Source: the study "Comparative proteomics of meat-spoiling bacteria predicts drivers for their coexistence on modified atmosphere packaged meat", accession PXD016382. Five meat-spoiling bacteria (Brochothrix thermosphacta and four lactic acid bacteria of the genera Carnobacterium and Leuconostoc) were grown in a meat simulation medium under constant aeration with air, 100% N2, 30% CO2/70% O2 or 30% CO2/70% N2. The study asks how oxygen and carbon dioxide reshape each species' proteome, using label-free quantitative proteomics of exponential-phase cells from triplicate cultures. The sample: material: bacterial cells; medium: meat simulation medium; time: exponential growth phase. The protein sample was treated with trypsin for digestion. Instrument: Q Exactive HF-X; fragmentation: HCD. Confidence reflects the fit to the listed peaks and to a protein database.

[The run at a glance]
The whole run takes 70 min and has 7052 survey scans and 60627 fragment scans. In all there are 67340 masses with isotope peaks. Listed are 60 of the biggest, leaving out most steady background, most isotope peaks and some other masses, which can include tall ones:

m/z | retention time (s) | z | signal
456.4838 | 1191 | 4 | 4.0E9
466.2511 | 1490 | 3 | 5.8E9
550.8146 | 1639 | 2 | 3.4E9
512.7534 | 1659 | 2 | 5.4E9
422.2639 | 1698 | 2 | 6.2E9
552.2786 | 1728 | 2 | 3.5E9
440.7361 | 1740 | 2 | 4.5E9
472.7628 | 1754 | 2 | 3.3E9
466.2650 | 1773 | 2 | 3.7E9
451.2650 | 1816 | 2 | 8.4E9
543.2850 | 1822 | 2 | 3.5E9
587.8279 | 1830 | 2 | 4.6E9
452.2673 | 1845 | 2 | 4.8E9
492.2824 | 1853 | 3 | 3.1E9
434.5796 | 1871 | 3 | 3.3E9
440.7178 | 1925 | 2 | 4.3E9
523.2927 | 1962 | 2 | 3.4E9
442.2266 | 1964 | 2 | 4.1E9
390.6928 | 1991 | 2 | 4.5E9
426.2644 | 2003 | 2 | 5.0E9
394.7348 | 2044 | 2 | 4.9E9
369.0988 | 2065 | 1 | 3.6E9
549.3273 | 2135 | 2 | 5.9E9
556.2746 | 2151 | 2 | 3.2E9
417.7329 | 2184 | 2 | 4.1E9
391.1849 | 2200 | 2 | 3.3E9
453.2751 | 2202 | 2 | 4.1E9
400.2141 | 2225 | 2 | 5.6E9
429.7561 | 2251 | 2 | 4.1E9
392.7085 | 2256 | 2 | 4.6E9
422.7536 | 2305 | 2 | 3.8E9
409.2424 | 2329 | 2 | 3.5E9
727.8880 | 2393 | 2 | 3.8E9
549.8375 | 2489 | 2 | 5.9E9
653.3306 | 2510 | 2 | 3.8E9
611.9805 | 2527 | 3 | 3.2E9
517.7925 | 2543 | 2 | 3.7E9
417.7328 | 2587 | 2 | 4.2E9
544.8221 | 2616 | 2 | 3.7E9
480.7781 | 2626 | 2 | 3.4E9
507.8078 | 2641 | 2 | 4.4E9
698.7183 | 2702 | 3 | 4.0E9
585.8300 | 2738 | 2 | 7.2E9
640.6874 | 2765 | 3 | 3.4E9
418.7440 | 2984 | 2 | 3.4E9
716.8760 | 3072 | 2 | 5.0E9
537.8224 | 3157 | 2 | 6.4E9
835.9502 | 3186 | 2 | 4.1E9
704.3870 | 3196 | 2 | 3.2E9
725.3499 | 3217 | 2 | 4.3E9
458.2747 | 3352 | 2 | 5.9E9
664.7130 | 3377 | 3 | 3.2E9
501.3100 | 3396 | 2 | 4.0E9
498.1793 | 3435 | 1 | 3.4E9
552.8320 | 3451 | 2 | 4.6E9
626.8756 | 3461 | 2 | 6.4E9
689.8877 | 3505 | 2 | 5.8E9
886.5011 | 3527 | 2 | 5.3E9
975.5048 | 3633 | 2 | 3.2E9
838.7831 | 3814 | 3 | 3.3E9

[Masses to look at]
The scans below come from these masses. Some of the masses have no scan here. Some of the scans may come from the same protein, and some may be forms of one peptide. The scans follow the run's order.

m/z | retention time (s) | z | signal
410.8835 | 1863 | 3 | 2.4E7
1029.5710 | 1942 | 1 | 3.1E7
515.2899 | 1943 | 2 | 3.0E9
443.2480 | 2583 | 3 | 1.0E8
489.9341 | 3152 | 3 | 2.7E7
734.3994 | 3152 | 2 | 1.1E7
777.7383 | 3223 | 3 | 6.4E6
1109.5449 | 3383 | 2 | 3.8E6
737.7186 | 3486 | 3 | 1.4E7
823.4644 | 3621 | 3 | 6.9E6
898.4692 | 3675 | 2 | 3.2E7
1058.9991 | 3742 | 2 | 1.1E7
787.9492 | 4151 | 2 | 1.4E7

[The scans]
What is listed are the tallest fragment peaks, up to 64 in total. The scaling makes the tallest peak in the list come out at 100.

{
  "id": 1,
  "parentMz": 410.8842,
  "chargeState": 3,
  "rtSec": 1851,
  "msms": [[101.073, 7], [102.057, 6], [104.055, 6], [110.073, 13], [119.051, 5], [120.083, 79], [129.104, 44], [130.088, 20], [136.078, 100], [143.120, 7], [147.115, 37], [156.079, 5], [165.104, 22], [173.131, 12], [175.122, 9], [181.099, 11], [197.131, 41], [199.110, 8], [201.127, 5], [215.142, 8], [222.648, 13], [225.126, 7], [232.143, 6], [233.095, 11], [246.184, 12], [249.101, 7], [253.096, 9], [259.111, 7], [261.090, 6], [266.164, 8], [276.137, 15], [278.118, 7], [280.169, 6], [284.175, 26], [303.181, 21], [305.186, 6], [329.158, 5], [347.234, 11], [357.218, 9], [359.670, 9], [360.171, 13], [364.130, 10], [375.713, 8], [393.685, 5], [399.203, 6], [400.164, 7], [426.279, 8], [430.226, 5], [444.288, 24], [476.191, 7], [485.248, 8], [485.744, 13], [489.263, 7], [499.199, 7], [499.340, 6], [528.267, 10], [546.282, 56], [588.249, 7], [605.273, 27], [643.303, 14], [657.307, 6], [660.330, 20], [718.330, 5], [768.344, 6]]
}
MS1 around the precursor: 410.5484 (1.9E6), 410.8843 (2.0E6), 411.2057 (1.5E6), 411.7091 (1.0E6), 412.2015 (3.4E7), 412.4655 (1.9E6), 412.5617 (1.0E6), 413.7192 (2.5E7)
Suggested sequence: ELQHDYPTVK picked at isotope +1, 99%
Source protein: DegV family protein (KII88_00495, A0AB35FX87)
Peaks accounted for: 147.12 [y1] | 246.18 [y2] | 347.23 [y3] | 444.29 [y4] | 222.65 [y4++] | 430.23 [y7++] | 129.10 [y1-H2O] | 130.09 [y1-NH3] | 426.28 [y4-H2O] | 485.25 [y8-H2O++] | 485.74 [y8-NH3++] | 225.13 [b2-H2O] | 605.27 [b5-H2O] | 768.34 [b6-H2O] | 102.06 [a1] | 215.14 [a2] | 101.07 [Q immonium] | 110.07 [H immonium] | 136.08 [Y immonium]

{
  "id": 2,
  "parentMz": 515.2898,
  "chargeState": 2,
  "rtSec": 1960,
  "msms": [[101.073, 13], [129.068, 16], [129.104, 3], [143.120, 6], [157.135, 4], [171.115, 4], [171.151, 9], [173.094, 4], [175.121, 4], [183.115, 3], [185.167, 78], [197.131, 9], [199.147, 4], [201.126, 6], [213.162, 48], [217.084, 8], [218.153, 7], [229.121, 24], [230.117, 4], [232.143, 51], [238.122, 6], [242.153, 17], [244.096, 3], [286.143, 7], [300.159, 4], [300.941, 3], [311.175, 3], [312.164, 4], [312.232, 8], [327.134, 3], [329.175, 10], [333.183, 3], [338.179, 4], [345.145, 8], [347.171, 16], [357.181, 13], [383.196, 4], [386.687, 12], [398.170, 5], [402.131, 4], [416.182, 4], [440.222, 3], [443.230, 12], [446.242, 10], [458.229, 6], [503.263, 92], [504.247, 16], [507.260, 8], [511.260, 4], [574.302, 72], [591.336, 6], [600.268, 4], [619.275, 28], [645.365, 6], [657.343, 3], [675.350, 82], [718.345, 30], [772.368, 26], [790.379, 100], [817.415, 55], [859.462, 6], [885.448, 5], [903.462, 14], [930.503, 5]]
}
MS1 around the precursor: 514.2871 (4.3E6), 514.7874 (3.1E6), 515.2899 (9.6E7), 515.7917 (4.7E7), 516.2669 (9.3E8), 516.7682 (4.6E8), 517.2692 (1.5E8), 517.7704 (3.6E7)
Suggested sequence: VIVVDGNDAK, 99%
Source protein: DegV family protein (KII88_00495, A0AB35FX87)
Peaks accounted for: 218.15 [y2] | 333.18 [y3] | 504.25 [y5] | 619.28 [y6] | 718.35 [y7] | 817.42 [y8] | 930.50 [y9] | 213.16 [b2] | 312.23 [b3] | 129.10 [y1-H2O] | 201.13 [y2-NH3] | 185.17 [a2] | 402.13 [int. DGND]
Apparently also in the isolation window: GALDTAGVDGR, charge 2, m/z 516.27; its peaks: 129.07 [b2] | 175.12 [y1] | 232.14 [y2] | 242.15 [b3] | 347.17 [y3] | 357.18 [b4] | 446.24 [y4] | 458.23 [b5] | 503.26 [y5] | 574.30 [y6] | 675.35 [y7] | 790.38 [y8] | 903.46 [y9]

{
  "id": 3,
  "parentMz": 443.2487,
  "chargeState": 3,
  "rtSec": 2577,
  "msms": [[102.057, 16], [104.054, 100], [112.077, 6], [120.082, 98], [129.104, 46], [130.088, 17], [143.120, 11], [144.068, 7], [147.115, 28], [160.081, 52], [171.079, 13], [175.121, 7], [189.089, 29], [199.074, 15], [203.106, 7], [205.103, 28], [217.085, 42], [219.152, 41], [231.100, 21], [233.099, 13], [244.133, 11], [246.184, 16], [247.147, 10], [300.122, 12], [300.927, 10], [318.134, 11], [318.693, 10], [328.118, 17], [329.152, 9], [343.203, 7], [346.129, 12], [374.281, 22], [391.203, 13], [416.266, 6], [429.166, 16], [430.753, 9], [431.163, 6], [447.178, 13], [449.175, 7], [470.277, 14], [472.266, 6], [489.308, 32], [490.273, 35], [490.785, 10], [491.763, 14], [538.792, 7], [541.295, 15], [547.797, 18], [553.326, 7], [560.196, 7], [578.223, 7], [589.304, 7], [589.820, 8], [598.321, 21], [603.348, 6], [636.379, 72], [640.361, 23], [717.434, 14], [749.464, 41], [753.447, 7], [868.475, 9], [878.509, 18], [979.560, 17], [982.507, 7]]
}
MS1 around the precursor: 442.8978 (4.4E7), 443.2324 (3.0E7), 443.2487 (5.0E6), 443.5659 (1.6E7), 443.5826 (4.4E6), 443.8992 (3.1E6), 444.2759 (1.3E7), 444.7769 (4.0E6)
Suggested sequence: FVVNDISHLQR, 99%
Source protein: DegV family protein (KII88_00495, A0AB35FX87)
Peaks accounted for: 175.12 [y1] | 416.27 [y3] | 553.33 [y4] | 640.36 [y5] | 753.45 [y6] | 868.48 [y7] | 491.76 [y8++] | 541.30 [y9++] | 247.15 [b2] | 219.15 [a2] | 120.08 [F immonium]
Apparently also in the isolation window: MTDTEIFDKVK, charge 3, m/z 442.90; its peaks: 147.12 [y1] | 233.10 [b2] | 246.18 [y2] | 374.28 [y3] | 449.18 [b4] | 489.31 [y4] | 578.22 [b5] | 636.38 [y5] | 749.46 [y6] | 878.51 [y7] | 979.56 [y8]

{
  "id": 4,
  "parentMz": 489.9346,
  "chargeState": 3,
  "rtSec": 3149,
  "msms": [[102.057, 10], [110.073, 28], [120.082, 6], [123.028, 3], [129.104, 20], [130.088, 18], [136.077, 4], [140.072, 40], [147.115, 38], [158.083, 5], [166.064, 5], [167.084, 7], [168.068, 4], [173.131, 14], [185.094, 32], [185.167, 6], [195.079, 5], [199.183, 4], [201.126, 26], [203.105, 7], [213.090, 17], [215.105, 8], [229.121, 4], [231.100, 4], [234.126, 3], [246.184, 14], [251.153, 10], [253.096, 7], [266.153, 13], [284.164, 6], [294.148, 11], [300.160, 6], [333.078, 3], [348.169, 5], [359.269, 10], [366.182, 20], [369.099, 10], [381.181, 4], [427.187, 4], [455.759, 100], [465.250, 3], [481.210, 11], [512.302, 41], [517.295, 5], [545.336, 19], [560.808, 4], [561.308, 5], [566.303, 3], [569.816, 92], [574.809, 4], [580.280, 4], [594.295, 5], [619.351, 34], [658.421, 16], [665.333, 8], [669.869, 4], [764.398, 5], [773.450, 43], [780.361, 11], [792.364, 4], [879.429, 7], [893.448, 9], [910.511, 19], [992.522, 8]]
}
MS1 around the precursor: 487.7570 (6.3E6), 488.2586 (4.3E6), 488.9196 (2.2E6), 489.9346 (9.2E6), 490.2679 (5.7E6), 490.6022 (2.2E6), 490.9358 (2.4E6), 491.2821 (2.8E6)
Suggested sequence: ETVDIHDLGELVK, 99%
Source protein: DegV family protein (KII88_00495, A0AB35FX87)
Peaks accounted for: 147.12 [y1] | 246.18 [y2] | 359.27 [y3] | 545.34 [y5] | 658.42 [y6] | 773.45 [y7] | 910.51 [y8] | 455.76 [y8++] | 512.30 [y9++] | 569.82 [y10++] | 619.35 [y11++] | 669.87 [y12++] | 231.10 [b2] | 129.10 [y1-H2O] | 130.09 [y1-NH3] | 560.81 [y10-H2O++] | 213.09 [b2-H2O] | 427.19 [b4-H2O] | 792.36 [b7-H2O] | 102.06 [a1] | 203.11 [a2] | 173.13 [int. TV-CO] | 201.13 [int. TV] | 215.11 [int. VD] | 229.12 [int. DI] | 251.15 [int. IH] | 253.10 [int. HD] | 300.16 [int. LGE] | 366.18 [int. DIH] | 465.25 [int. VDIH] | 481.21 [int. DIHD] | 110.07 [H immonium] | 561.31 [y10-H2O++ iso1]

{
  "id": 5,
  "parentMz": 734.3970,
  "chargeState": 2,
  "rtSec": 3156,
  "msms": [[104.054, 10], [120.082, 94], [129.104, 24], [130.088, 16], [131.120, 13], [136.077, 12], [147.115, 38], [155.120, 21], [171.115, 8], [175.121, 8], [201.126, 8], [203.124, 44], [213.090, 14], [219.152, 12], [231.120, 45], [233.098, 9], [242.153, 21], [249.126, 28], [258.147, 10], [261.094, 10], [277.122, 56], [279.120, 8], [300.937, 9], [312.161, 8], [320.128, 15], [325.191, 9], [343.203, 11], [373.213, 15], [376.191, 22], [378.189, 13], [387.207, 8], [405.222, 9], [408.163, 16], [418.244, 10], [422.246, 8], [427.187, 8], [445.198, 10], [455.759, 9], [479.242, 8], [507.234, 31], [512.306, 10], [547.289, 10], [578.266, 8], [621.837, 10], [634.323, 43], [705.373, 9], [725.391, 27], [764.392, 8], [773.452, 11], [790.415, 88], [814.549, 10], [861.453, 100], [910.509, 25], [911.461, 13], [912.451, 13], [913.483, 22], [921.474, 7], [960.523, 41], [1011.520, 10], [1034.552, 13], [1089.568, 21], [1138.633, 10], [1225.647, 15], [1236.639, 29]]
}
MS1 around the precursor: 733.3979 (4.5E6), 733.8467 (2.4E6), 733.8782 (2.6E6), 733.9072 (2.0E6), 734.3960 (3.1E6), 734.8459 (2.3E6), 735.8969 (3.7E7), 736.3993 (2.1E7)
The same neutral mass as scan 4, in a different charge state and at about the same time. Recurring here: that scan's y1, y7, y8, y8++ and y9++.
Suggested sequence: ETVDIHDLGELVK, 90%
Source protein: DegV family protein (KII88_00495, A0AB35FX87)
Peaks accounted for: 147.12 [y1] | 773.45 [y7] | 910.51 [y8] | 455.76 [y8++] | 512.31 [y9++] | 1138.63 [y10] | 445.20 [b4] | 129.10 [y1-H2O] | 130.09 [y1-NH3] | 213.09 [b2-H2O] | 312.16 [b3-H2O] | 427.19 [b4-H2O] | 725.39 [precursor-H2O++]
Apparently also in the isolation window: VMFEVAGVSEATAR, charge 2, m/z 733.88; its peaks: 175.12 [y1] | 231.12 [b2] | 378.19 [b3] | 418.24 [y4] | 507.23 [b4] | 547.29 [y5] | 634.32 [y6] | 790.42 [y8] | 861.45 [y9] | 960.52 [y10] | 1089.57 [y11] | 1236.64 [y12]

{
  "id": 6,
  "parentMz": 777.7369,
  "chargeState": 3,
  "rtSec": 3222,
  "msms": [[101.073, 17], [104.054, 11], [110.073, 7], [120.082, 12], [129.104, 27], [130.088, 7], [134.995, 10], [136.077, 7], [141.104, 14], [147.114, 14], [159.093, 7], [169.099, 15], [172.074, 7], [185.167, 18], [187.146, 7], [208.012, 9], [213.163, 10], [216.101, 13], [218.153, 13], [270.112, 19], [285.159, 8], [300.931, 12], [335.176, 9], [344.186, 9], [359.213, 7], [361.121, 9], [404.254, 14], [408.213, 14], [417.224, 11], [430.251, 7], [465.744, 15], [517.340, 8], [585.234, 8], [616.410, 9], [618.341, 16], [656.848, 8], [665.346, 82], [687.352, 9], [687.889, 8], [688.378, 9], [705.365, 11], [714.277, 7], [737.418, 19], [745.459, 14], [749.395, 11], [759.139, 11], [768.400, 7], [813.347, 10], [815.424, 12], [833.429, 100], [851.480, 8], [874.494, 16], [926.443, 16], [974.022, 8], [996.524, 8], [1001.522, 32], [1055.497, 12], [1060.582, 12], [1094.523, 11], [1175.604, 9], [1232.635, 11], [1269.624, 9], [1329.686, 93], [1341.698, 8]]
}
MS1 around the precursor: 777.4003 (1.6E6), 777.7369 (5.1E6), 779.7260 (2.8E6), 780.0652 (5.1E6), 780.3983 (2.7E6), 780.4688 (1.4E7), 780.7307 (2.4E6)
Suggested sequence: KMVASTSQPAPGDWEEVLSVAK picked at isotope +1, 99%
Source protein: DegV family protein (KII88_00495, A0AB35FX87)
Peaks accounted for: 147.11 [y1] | 218.15 [y2] | 404.25 [y4] | 517.34 [y5] | 616.41 [y6] | 745.46 [y7] | 874.49 [y8] | 1060.58 [y9] | 1175.60 [y10] | 1232.64 [y11] | 1329.69 [y12] | 665.35 [y12++] | 749.40 [y14++] | 359.21 [b3] | 430.25 [b4] | 618.34 [b6] | 705.37 [b7] | 833.43 [b8] | 417.22 [b8++] | 465.74 [b9++] | 1001.52 [b10] | 129.10 [y1-H2O] | 130.09 [y1-NH3] | 687.35 [b7-H2O] | 344.19 [b7-H2O++] | 815.42 [b8-H2O] | 408.21 [b8-H2O++] | 141.10 [int. PA-CO] | 169.10 [int. PA] | 185.17 [int. VL-CO] | 213.16 [int. VL] | 216.10 [int. SQ] | 270.11 [int. PGD] | 585.23 [int. PGDWE] | 714.28 [int. PGDWEE] | 101.07 [Q immonium] | 104.05 [M immonium] | 159.09 [W immonium]

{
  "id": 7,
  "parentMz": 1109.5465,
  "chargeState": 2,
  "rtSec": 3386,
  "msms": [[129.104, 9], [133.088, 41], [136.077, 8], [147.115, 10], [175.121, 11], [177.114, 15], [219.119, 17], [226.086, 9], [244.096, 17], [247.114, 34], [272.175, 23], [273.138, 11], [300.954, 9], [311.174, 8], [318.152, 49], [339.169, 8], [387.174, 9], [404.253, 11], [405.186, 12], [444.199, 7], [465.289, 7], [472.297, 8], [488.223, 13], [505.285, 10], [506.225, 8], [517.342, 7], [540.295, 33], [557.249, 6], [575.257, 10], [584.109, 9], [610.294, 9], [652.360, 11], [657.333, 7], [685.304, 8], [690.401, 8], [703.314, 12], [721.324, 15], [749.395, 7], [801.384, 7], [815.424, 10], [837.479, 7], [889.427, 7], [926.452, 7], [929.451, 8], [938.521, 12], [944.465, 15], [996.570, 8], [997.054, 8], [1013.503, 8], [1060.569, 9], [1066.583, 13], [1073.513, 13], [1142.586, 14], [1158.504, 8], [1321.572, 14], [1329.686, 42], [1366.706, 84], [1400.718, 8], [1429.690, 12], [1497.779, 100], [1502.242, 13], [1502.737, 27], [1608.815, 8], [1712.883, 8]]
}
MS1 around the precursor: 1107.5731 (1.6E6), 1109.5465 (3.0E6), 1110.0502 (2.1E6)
Suggested sequence: M(+15.99)VASTSQPAPGDWEEVLSVAK, 90%
Source protein: DegV family protein (KII88_00495, A0AB35FX87)
Peaks accounted for: 147.12 [y1] | 404.25 [y4] | 517.34 [y5] | 1060.57 [y9] | 1329.69 [y12] | 1400.72 [y13] | 1497.78 [y14] | 749.40 [y14++] | 1712.88 [y16] | 247.11 [b2] | 318.15 [b3] | 405.19 [b4] | 506.23 [b5] | 721.32 [b7] | 889.43 [b9] | 1158.50 [b12] | 129.10 [y1-H2O] | 1608.82 [y15-NH3] | 387.17 [b4-H2O] | 488.22 [b5-H2O] | 575.26 [b6-H2O] | 657.33 [b7-CH4SO] | 703.31 [b7-H2O] | 219.12 [a2]

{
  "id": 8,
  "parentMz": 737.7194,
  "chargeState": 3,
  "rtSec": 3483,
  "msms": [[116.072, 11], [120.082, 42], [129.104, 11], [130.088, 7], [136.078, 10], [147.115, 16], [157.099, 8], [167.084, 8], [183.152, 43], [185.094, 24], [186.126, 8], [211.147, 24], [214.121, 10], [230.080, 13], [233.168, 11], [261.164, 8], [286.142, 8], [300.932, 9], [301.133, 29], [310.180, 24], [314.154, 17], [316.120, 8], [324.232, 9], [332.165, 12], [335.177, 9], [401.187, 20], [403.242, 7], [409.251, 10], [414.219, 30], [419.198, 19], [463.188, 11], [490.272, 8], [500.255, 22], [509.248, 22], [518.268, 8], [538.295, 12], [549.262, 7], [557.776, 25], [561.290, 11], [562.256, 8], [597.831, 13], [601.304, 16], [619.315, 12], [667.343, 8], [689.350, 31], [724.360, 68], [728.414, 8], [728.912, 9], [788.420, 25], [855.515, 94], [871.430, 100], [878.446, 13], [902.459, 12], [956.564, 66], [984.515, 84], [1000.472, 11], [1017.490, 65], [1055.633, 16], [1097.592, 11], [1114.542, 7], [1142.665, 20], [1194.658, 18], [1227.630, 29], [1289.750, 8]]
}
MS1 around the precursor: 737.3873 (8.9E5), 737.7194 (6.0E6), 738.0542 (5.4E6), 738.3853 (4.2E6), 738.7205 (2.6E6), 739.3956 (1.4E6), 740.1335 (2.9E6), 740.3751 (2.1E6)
Suggested sequence: YHIFQVNDPIIFGEEVYK, 99%
Source protein: DegV family protein (KII88_00495, A0AB35FX87)
Peaks accounted for: 147.12 [y1] | 310.18 [y2] | 409.25 [y3] | 538.30 [y4] | 667.34 [y5] | 724.36 [y6] | 871.43 [y7] | 984.52 [y8] | 1097.59 [y9] | 1194.66 [y10] | 597.83 [y10++] | 301.13 [b2] | 414.22 [b3] | 561.29 [b4] | 689.35 [b5] | 788.42 [b6] | 902.46 [b7] | 1017.49 [b8] | 509.25 [b8++] | 1114.54 [b9] | 557.78 [b9++] | 1227.63 [b10] | 129.10 [y1-H2O] | 130.09 [y1-NH3] | 1000.47 [b8-NH3] | 549.26 [b9-NH3++] | 183.15 [int. PI-CO] | 186.13 [int. VN-CO] | 211.15 [int. PI] | 214.12 [int. VN] | 230.08 [int. ND] | 233.17 [int. IF-CO] | 261.16 [int. IF] | 316.12 [int. GEE] | 324.23 [int. PII] | 463.19 [int. FGEE] | 120.08 [F immonium] | 136.08 [Y immonium]

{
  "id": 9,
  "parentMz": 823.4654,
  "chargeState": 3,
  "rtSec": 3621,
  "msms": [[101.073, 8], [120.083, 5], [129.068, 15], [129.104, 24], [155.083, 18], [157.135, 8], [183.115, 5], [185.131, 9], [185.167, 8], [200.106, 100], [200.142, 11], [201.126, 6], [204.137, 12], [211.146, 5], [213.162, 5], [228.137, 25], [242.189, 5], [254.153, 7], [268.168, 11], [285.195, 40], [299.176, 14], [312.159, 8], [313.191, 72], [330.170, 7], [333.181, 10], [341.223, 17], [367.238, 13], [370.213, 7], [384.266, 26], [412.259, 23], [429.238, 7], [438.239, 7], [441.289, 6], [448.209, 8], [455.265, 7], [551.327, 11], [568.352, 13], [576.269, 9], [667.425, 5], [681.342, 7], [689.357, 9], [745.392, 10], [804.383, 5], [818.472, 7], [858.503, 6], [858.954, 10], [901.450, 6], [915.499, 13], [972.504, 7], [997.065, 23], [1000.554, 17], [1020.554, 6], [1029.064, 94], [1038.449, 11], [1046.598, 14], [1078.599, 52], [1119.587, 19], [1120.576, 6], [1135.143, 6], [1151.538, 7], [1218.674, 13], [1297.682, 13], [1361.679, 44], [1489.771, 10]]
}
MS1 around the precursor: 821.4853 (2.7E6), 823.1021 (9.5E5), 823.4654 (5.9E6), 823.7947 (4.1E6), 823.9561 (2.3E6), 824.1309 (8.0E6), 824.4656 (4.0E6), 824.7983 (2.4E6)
Suggested sequence: GAALVGGLLNIKPILSM(+15.99)DIQDEGK, 99%
Source protein: DegV family protein (KII88_00495, A0AB35FX87)
Peaks accounted for: 204.14 [y2] | 333.18 [y3] | 448.21 [y4] | 576.27 [y5] | 689.36 [y6] | 804.38 [y7] | 1038.45 [y9] | 1151.54 [y10] | 1361.68 [y12] | 681.34 [y12++] | 1489.77 [y13] | 745.39 [y13++] | 858.95 [y15++] | 915.50 [y16++] | 1000.55 [y18++] | 1029.06 [y19++] | 1078.60 [y20++] | 1135.14 [y21++] | 129.07 [b2] | 200.11 [b3] | 313.19 [b4] | 412.26 [b5] | 129.10 [y1-H2O] | 1297.68 [y12-CH4SO] | 997.07 [y19-CH4SO++] | 1020.55 [y19-NH3++] | 1046.60 [y20-CH4SO++] | 101.07 [a2] | 285.20 [a4] | 384.27 [a5] | 157.14 [int. AL-CO] | 185.13 [int. AL] | 185.17 [int. LV-CO] | 200.14 [int. LN-CO] | 211.15 [int. PI] | 213.16 [int. LV] | 228.14 [int. LN] | 242.19 [int. IK] | 341.22 [int. LLN]
Apparently also in the isolation window: LSEVVDSVSVLLSGDK, charge 2, m/z 823.96; its peaks: 201.13 [b2] | 330.17 [b3] | 429.24 [b4] | 818.47 [y8] | 1218.67 [y12]

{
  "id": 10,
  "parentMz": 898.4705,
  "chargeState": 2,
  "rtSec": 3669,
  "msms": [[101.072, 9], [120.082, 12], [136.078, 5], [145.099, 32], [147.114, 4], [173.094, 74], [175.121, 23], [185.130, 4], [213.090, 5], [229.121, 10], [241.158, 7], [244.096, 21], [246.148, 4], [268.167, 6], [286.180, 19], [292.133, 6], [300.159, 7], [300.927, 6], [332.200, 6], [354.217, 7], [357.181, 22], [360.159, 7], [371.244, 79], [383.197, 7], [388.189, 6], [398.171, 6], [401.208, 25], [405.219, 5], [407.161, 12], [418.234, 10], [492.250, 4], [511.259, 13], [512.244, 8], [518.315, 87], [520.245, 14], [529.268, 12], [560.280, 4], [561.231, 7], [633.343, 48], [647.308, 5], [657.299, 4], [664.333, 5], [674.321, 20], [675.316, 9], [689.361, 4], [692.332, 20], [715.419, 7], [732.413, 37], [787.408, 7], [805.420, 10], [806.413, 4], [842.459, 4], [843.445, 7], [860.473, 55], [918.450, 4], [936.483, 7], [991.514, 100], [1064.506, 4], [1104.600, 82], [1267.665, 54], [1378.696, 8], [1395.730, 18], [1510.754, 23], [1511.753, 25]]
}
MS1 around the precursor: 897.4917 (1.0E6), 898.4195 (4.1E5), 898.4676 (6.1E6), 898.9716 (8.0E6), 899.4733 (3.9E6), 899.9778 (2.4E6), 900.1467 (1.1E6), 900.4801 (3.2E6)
Suggested sequence: TALDQYLMQVDFPVR, 99%
Source protein: DegV family protein (KII88_00495, A0AB35FX87)
Peaks accounted for: 175.12 [y1] | 371.24 [y3] | 518.32 [y4] | 633.34 [y5] | 732.41 [y6] | 860.47 [y7] | 991.51 [y8] | 1104.60 [y9] | 1267.67 [y10] | 1395.73 [y11] | 1510.75 [y12] | 173.09 [b2] | 286.18 [b3] | 401.21 [b4] | 529.27 [b5] | 692.33 [b6] | 805.42 [b7] | 354.22 [y3-NH3] | 842.46 [y7-H2O] | 843.45 [y7-NH3] | 1378.70 [y11-NH3] | 689.36 [y11-H2O++] | 268.17 [b3-H2O] | 383.20 [b4-H2O] | 511.26 [b5-H2O] | 512.24 [b5-NH3] | 674.32 [b6-H2O] | 787.41 [b7-H2O] | 918.45 [b8-H2O] | 145.10 [a2] | 664.33 [a6] | 185.13 [int. AL] | 229.12 [int. LD] | 244.10 [int. DQ] | 292.13 [int. QY] | 300.16 [int. ALD] | 357.18 [int. LDQ] | 360.16 [int. DFP] | 405.22 [int. QYL] | 407.16 [int. DQY] | 520.25 [int. LDQY] | 101.07 [Q immonium] | 120.08 [F immonium] | 136.08 [Y immonium] | 1511.75 [y12 iso1]

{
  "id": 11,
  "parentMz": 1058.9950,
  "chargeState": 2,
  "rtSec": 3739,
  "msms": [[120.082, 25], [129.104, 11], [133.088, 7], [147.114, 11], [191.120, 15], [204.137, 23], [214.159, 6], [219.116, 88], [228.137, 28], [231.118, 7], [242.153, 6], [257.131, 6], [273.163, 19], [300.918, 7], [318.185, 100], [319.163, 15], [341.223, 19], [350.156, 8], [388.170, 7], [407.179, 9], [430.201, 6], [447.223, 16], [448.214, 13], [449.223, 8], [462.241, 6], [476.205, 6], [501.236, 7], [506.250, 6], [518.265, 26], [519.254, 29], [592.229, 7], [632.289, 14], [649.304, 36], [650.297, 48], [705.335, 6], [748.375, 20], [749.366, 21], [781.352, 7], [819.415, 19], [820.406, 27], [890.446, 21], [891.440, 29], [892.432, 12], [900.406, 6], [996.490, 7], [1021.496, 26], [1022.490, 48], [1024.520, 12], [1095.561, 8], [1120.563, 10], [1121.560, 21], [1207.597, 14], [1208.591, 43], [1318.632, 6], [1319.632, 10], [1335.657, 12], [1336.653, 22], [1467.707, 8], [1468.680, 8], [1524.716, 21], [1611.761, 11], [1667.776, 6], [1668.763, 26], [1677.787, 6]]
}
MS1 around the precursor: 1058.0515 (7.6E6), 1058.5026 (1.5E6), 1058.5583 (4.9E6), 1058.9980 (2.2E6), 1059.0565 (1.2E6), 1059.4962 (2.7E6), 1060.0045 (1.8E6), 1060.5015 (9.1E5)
Suggested sequence: FAVMGSGMQSVMAAVMAEN(+0.98)GK, 90% / FAVMGSGMQ(+0.98)SVMAAVMAENGK, 10%
Source protein: DegV family protein (KII88_00495, A0AB35FX87)
Peaks accounted for (top candidate): 147.11 [y1] | 204.14 [y2] | 319.16 [y3] | 448.21 [y4] | 519.25 [y5] | 749.37 [y7] | 820.41 [y8] | 891.44 [y9] | 1022.49 [y10] | 1121.56 [y11] | 1208.59 [y12] | 1336.65 [y13] | 1524.72 [y15] | 1611.76 [y16] | 1668.76 [y17] | 900.41 [y18++] | 219.12 [b2] | 318.19 [b3] | 449.22 [b4] | 506.25 [b5] | 650.30 [b7] | 781.35 [b8] | 1467.71 [b15] | 129.10 [y1-H2O] | 430.20 [y4-H2O] | 501.24 [y5-H2O] | 1318.63 [y13-H2O] | 1319.63 [y13-NH3] | 632.29 [b7-H2O] | 191.12 [a2] | 231.12 [int. VM] | 242.15 [int. AAV] | 120.08 [F immonium]

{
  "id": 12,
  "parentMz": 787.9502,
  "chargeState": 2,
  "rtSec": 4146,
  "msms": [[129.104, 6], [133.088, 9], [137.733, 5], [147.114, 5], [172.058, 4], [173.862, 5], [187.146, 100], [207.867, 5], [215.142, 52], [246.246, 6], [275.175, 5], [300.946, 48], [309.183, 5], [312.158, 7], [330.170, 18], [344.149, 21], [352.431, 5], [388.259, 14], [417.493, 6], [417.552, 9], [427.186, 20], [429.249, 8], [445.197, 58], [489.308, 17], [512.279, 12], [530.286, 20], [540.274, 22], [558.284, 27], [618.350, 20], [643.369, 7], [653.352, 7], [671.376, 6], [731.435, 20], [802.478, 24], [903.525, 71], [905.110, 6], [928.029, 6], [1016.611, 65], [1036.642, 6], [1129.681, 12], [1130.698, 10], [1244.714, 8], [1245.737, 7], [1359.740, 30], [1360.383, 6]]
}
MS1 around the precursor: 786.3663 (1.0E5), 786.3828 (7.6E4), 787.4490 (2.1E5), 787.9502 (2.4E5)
Suggested sequence: TLDDIITALETLQK picked at isotope +1, 99%
Source protein: DegV family protein (KII88_00495, A0AB35FX87)
Peaks accounted for: 147.11 [y1] | 275.18 [y2] | 388.26 [y3] | 489.31 [y4] | 618.35 [y5] | 731.44 [y6] | 802.48 [y7] | 903.53 [y8] | 1016.61 [y9] | 1129.68 [y10] | 1244.71 [y11] | 1359.74 [y12] | 215.14 [b2] | 330.17 [b3] | 445.20 [b4] | 558.28 [b5] | 129.10 [y1-H2O] | 671.38 [y12-H2O++] | 312.16 [b3-H2O] | 427.19 [b4-H2O] | 540.27 [b5-H2O] | 653.35 [b6-H2O] | 187.15 [a2] | 530.29 [a5] | 344.15 [int. LDD]

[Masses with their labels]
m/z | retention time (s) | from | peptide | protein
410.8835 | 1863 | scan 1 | ELQHDYPTVK picked at isotope +1 | DegV family protein (A0AB35FX87)
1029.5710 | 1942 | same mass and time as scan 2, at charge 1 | VIVVDGNDAK | DegV family protein (A0AB35FX87)
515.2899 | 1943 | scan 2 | VIVVDGNDAK | DegV family protein (A0AB35FX87)
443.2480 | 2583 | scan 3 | FVVNDISHLQR | DegV family protein (A0AB35FX87)
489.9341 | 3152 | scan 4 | ETVDIHDLGELVK | DegV family protein (A0AB35FX87)
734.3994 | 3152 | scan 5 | ETVDIHDLGELVK | DegV family protein (A0AB35FX87)
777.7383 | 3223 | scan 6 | KMVASTSQPAPGDWEEVLSVAK picked at isotope +1 | DegV family protein (A0AB35FX87)
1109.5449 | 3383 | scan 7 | M(+15.99)VASTSQPAPGDWEEVLSVAK | DegV family protein (A0AB35FX87)
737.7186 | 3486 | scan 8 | YHIFQVNDPIIFGEEVYK | DegV family protein (A0AB35FX87)
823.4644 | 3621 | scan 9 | GAALVGGLLNIKPILSM(+15.99)DIQDEGK | DegV family protein (A0AB35FX87)
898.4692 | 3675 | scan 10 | TALDQYLMQVDFPVR | DegV family protein (A0AB35FX87)
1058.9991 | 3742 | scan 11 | FAVMGSGMQSVMAAVMAEN(+0.98)GK (site uncertain) | DegV family protein (A0AB35FX87)
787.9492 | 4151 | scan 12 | TLDDIITALETLQK picked at isotope +1 | DegV family protein (A0AB35FX87)

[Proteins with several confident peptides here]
- Scans 1, 2, 3, 4, 5, 6, 7, 8, 9, 10, 11 and 12: 11 peptides of DegV family protein (KII88_00495, A0AB35FX87). These scans cover residues 22-52, 58-79, 122-156, 162-172, 179-202, 221-245 and 253-262 of its 293 residues.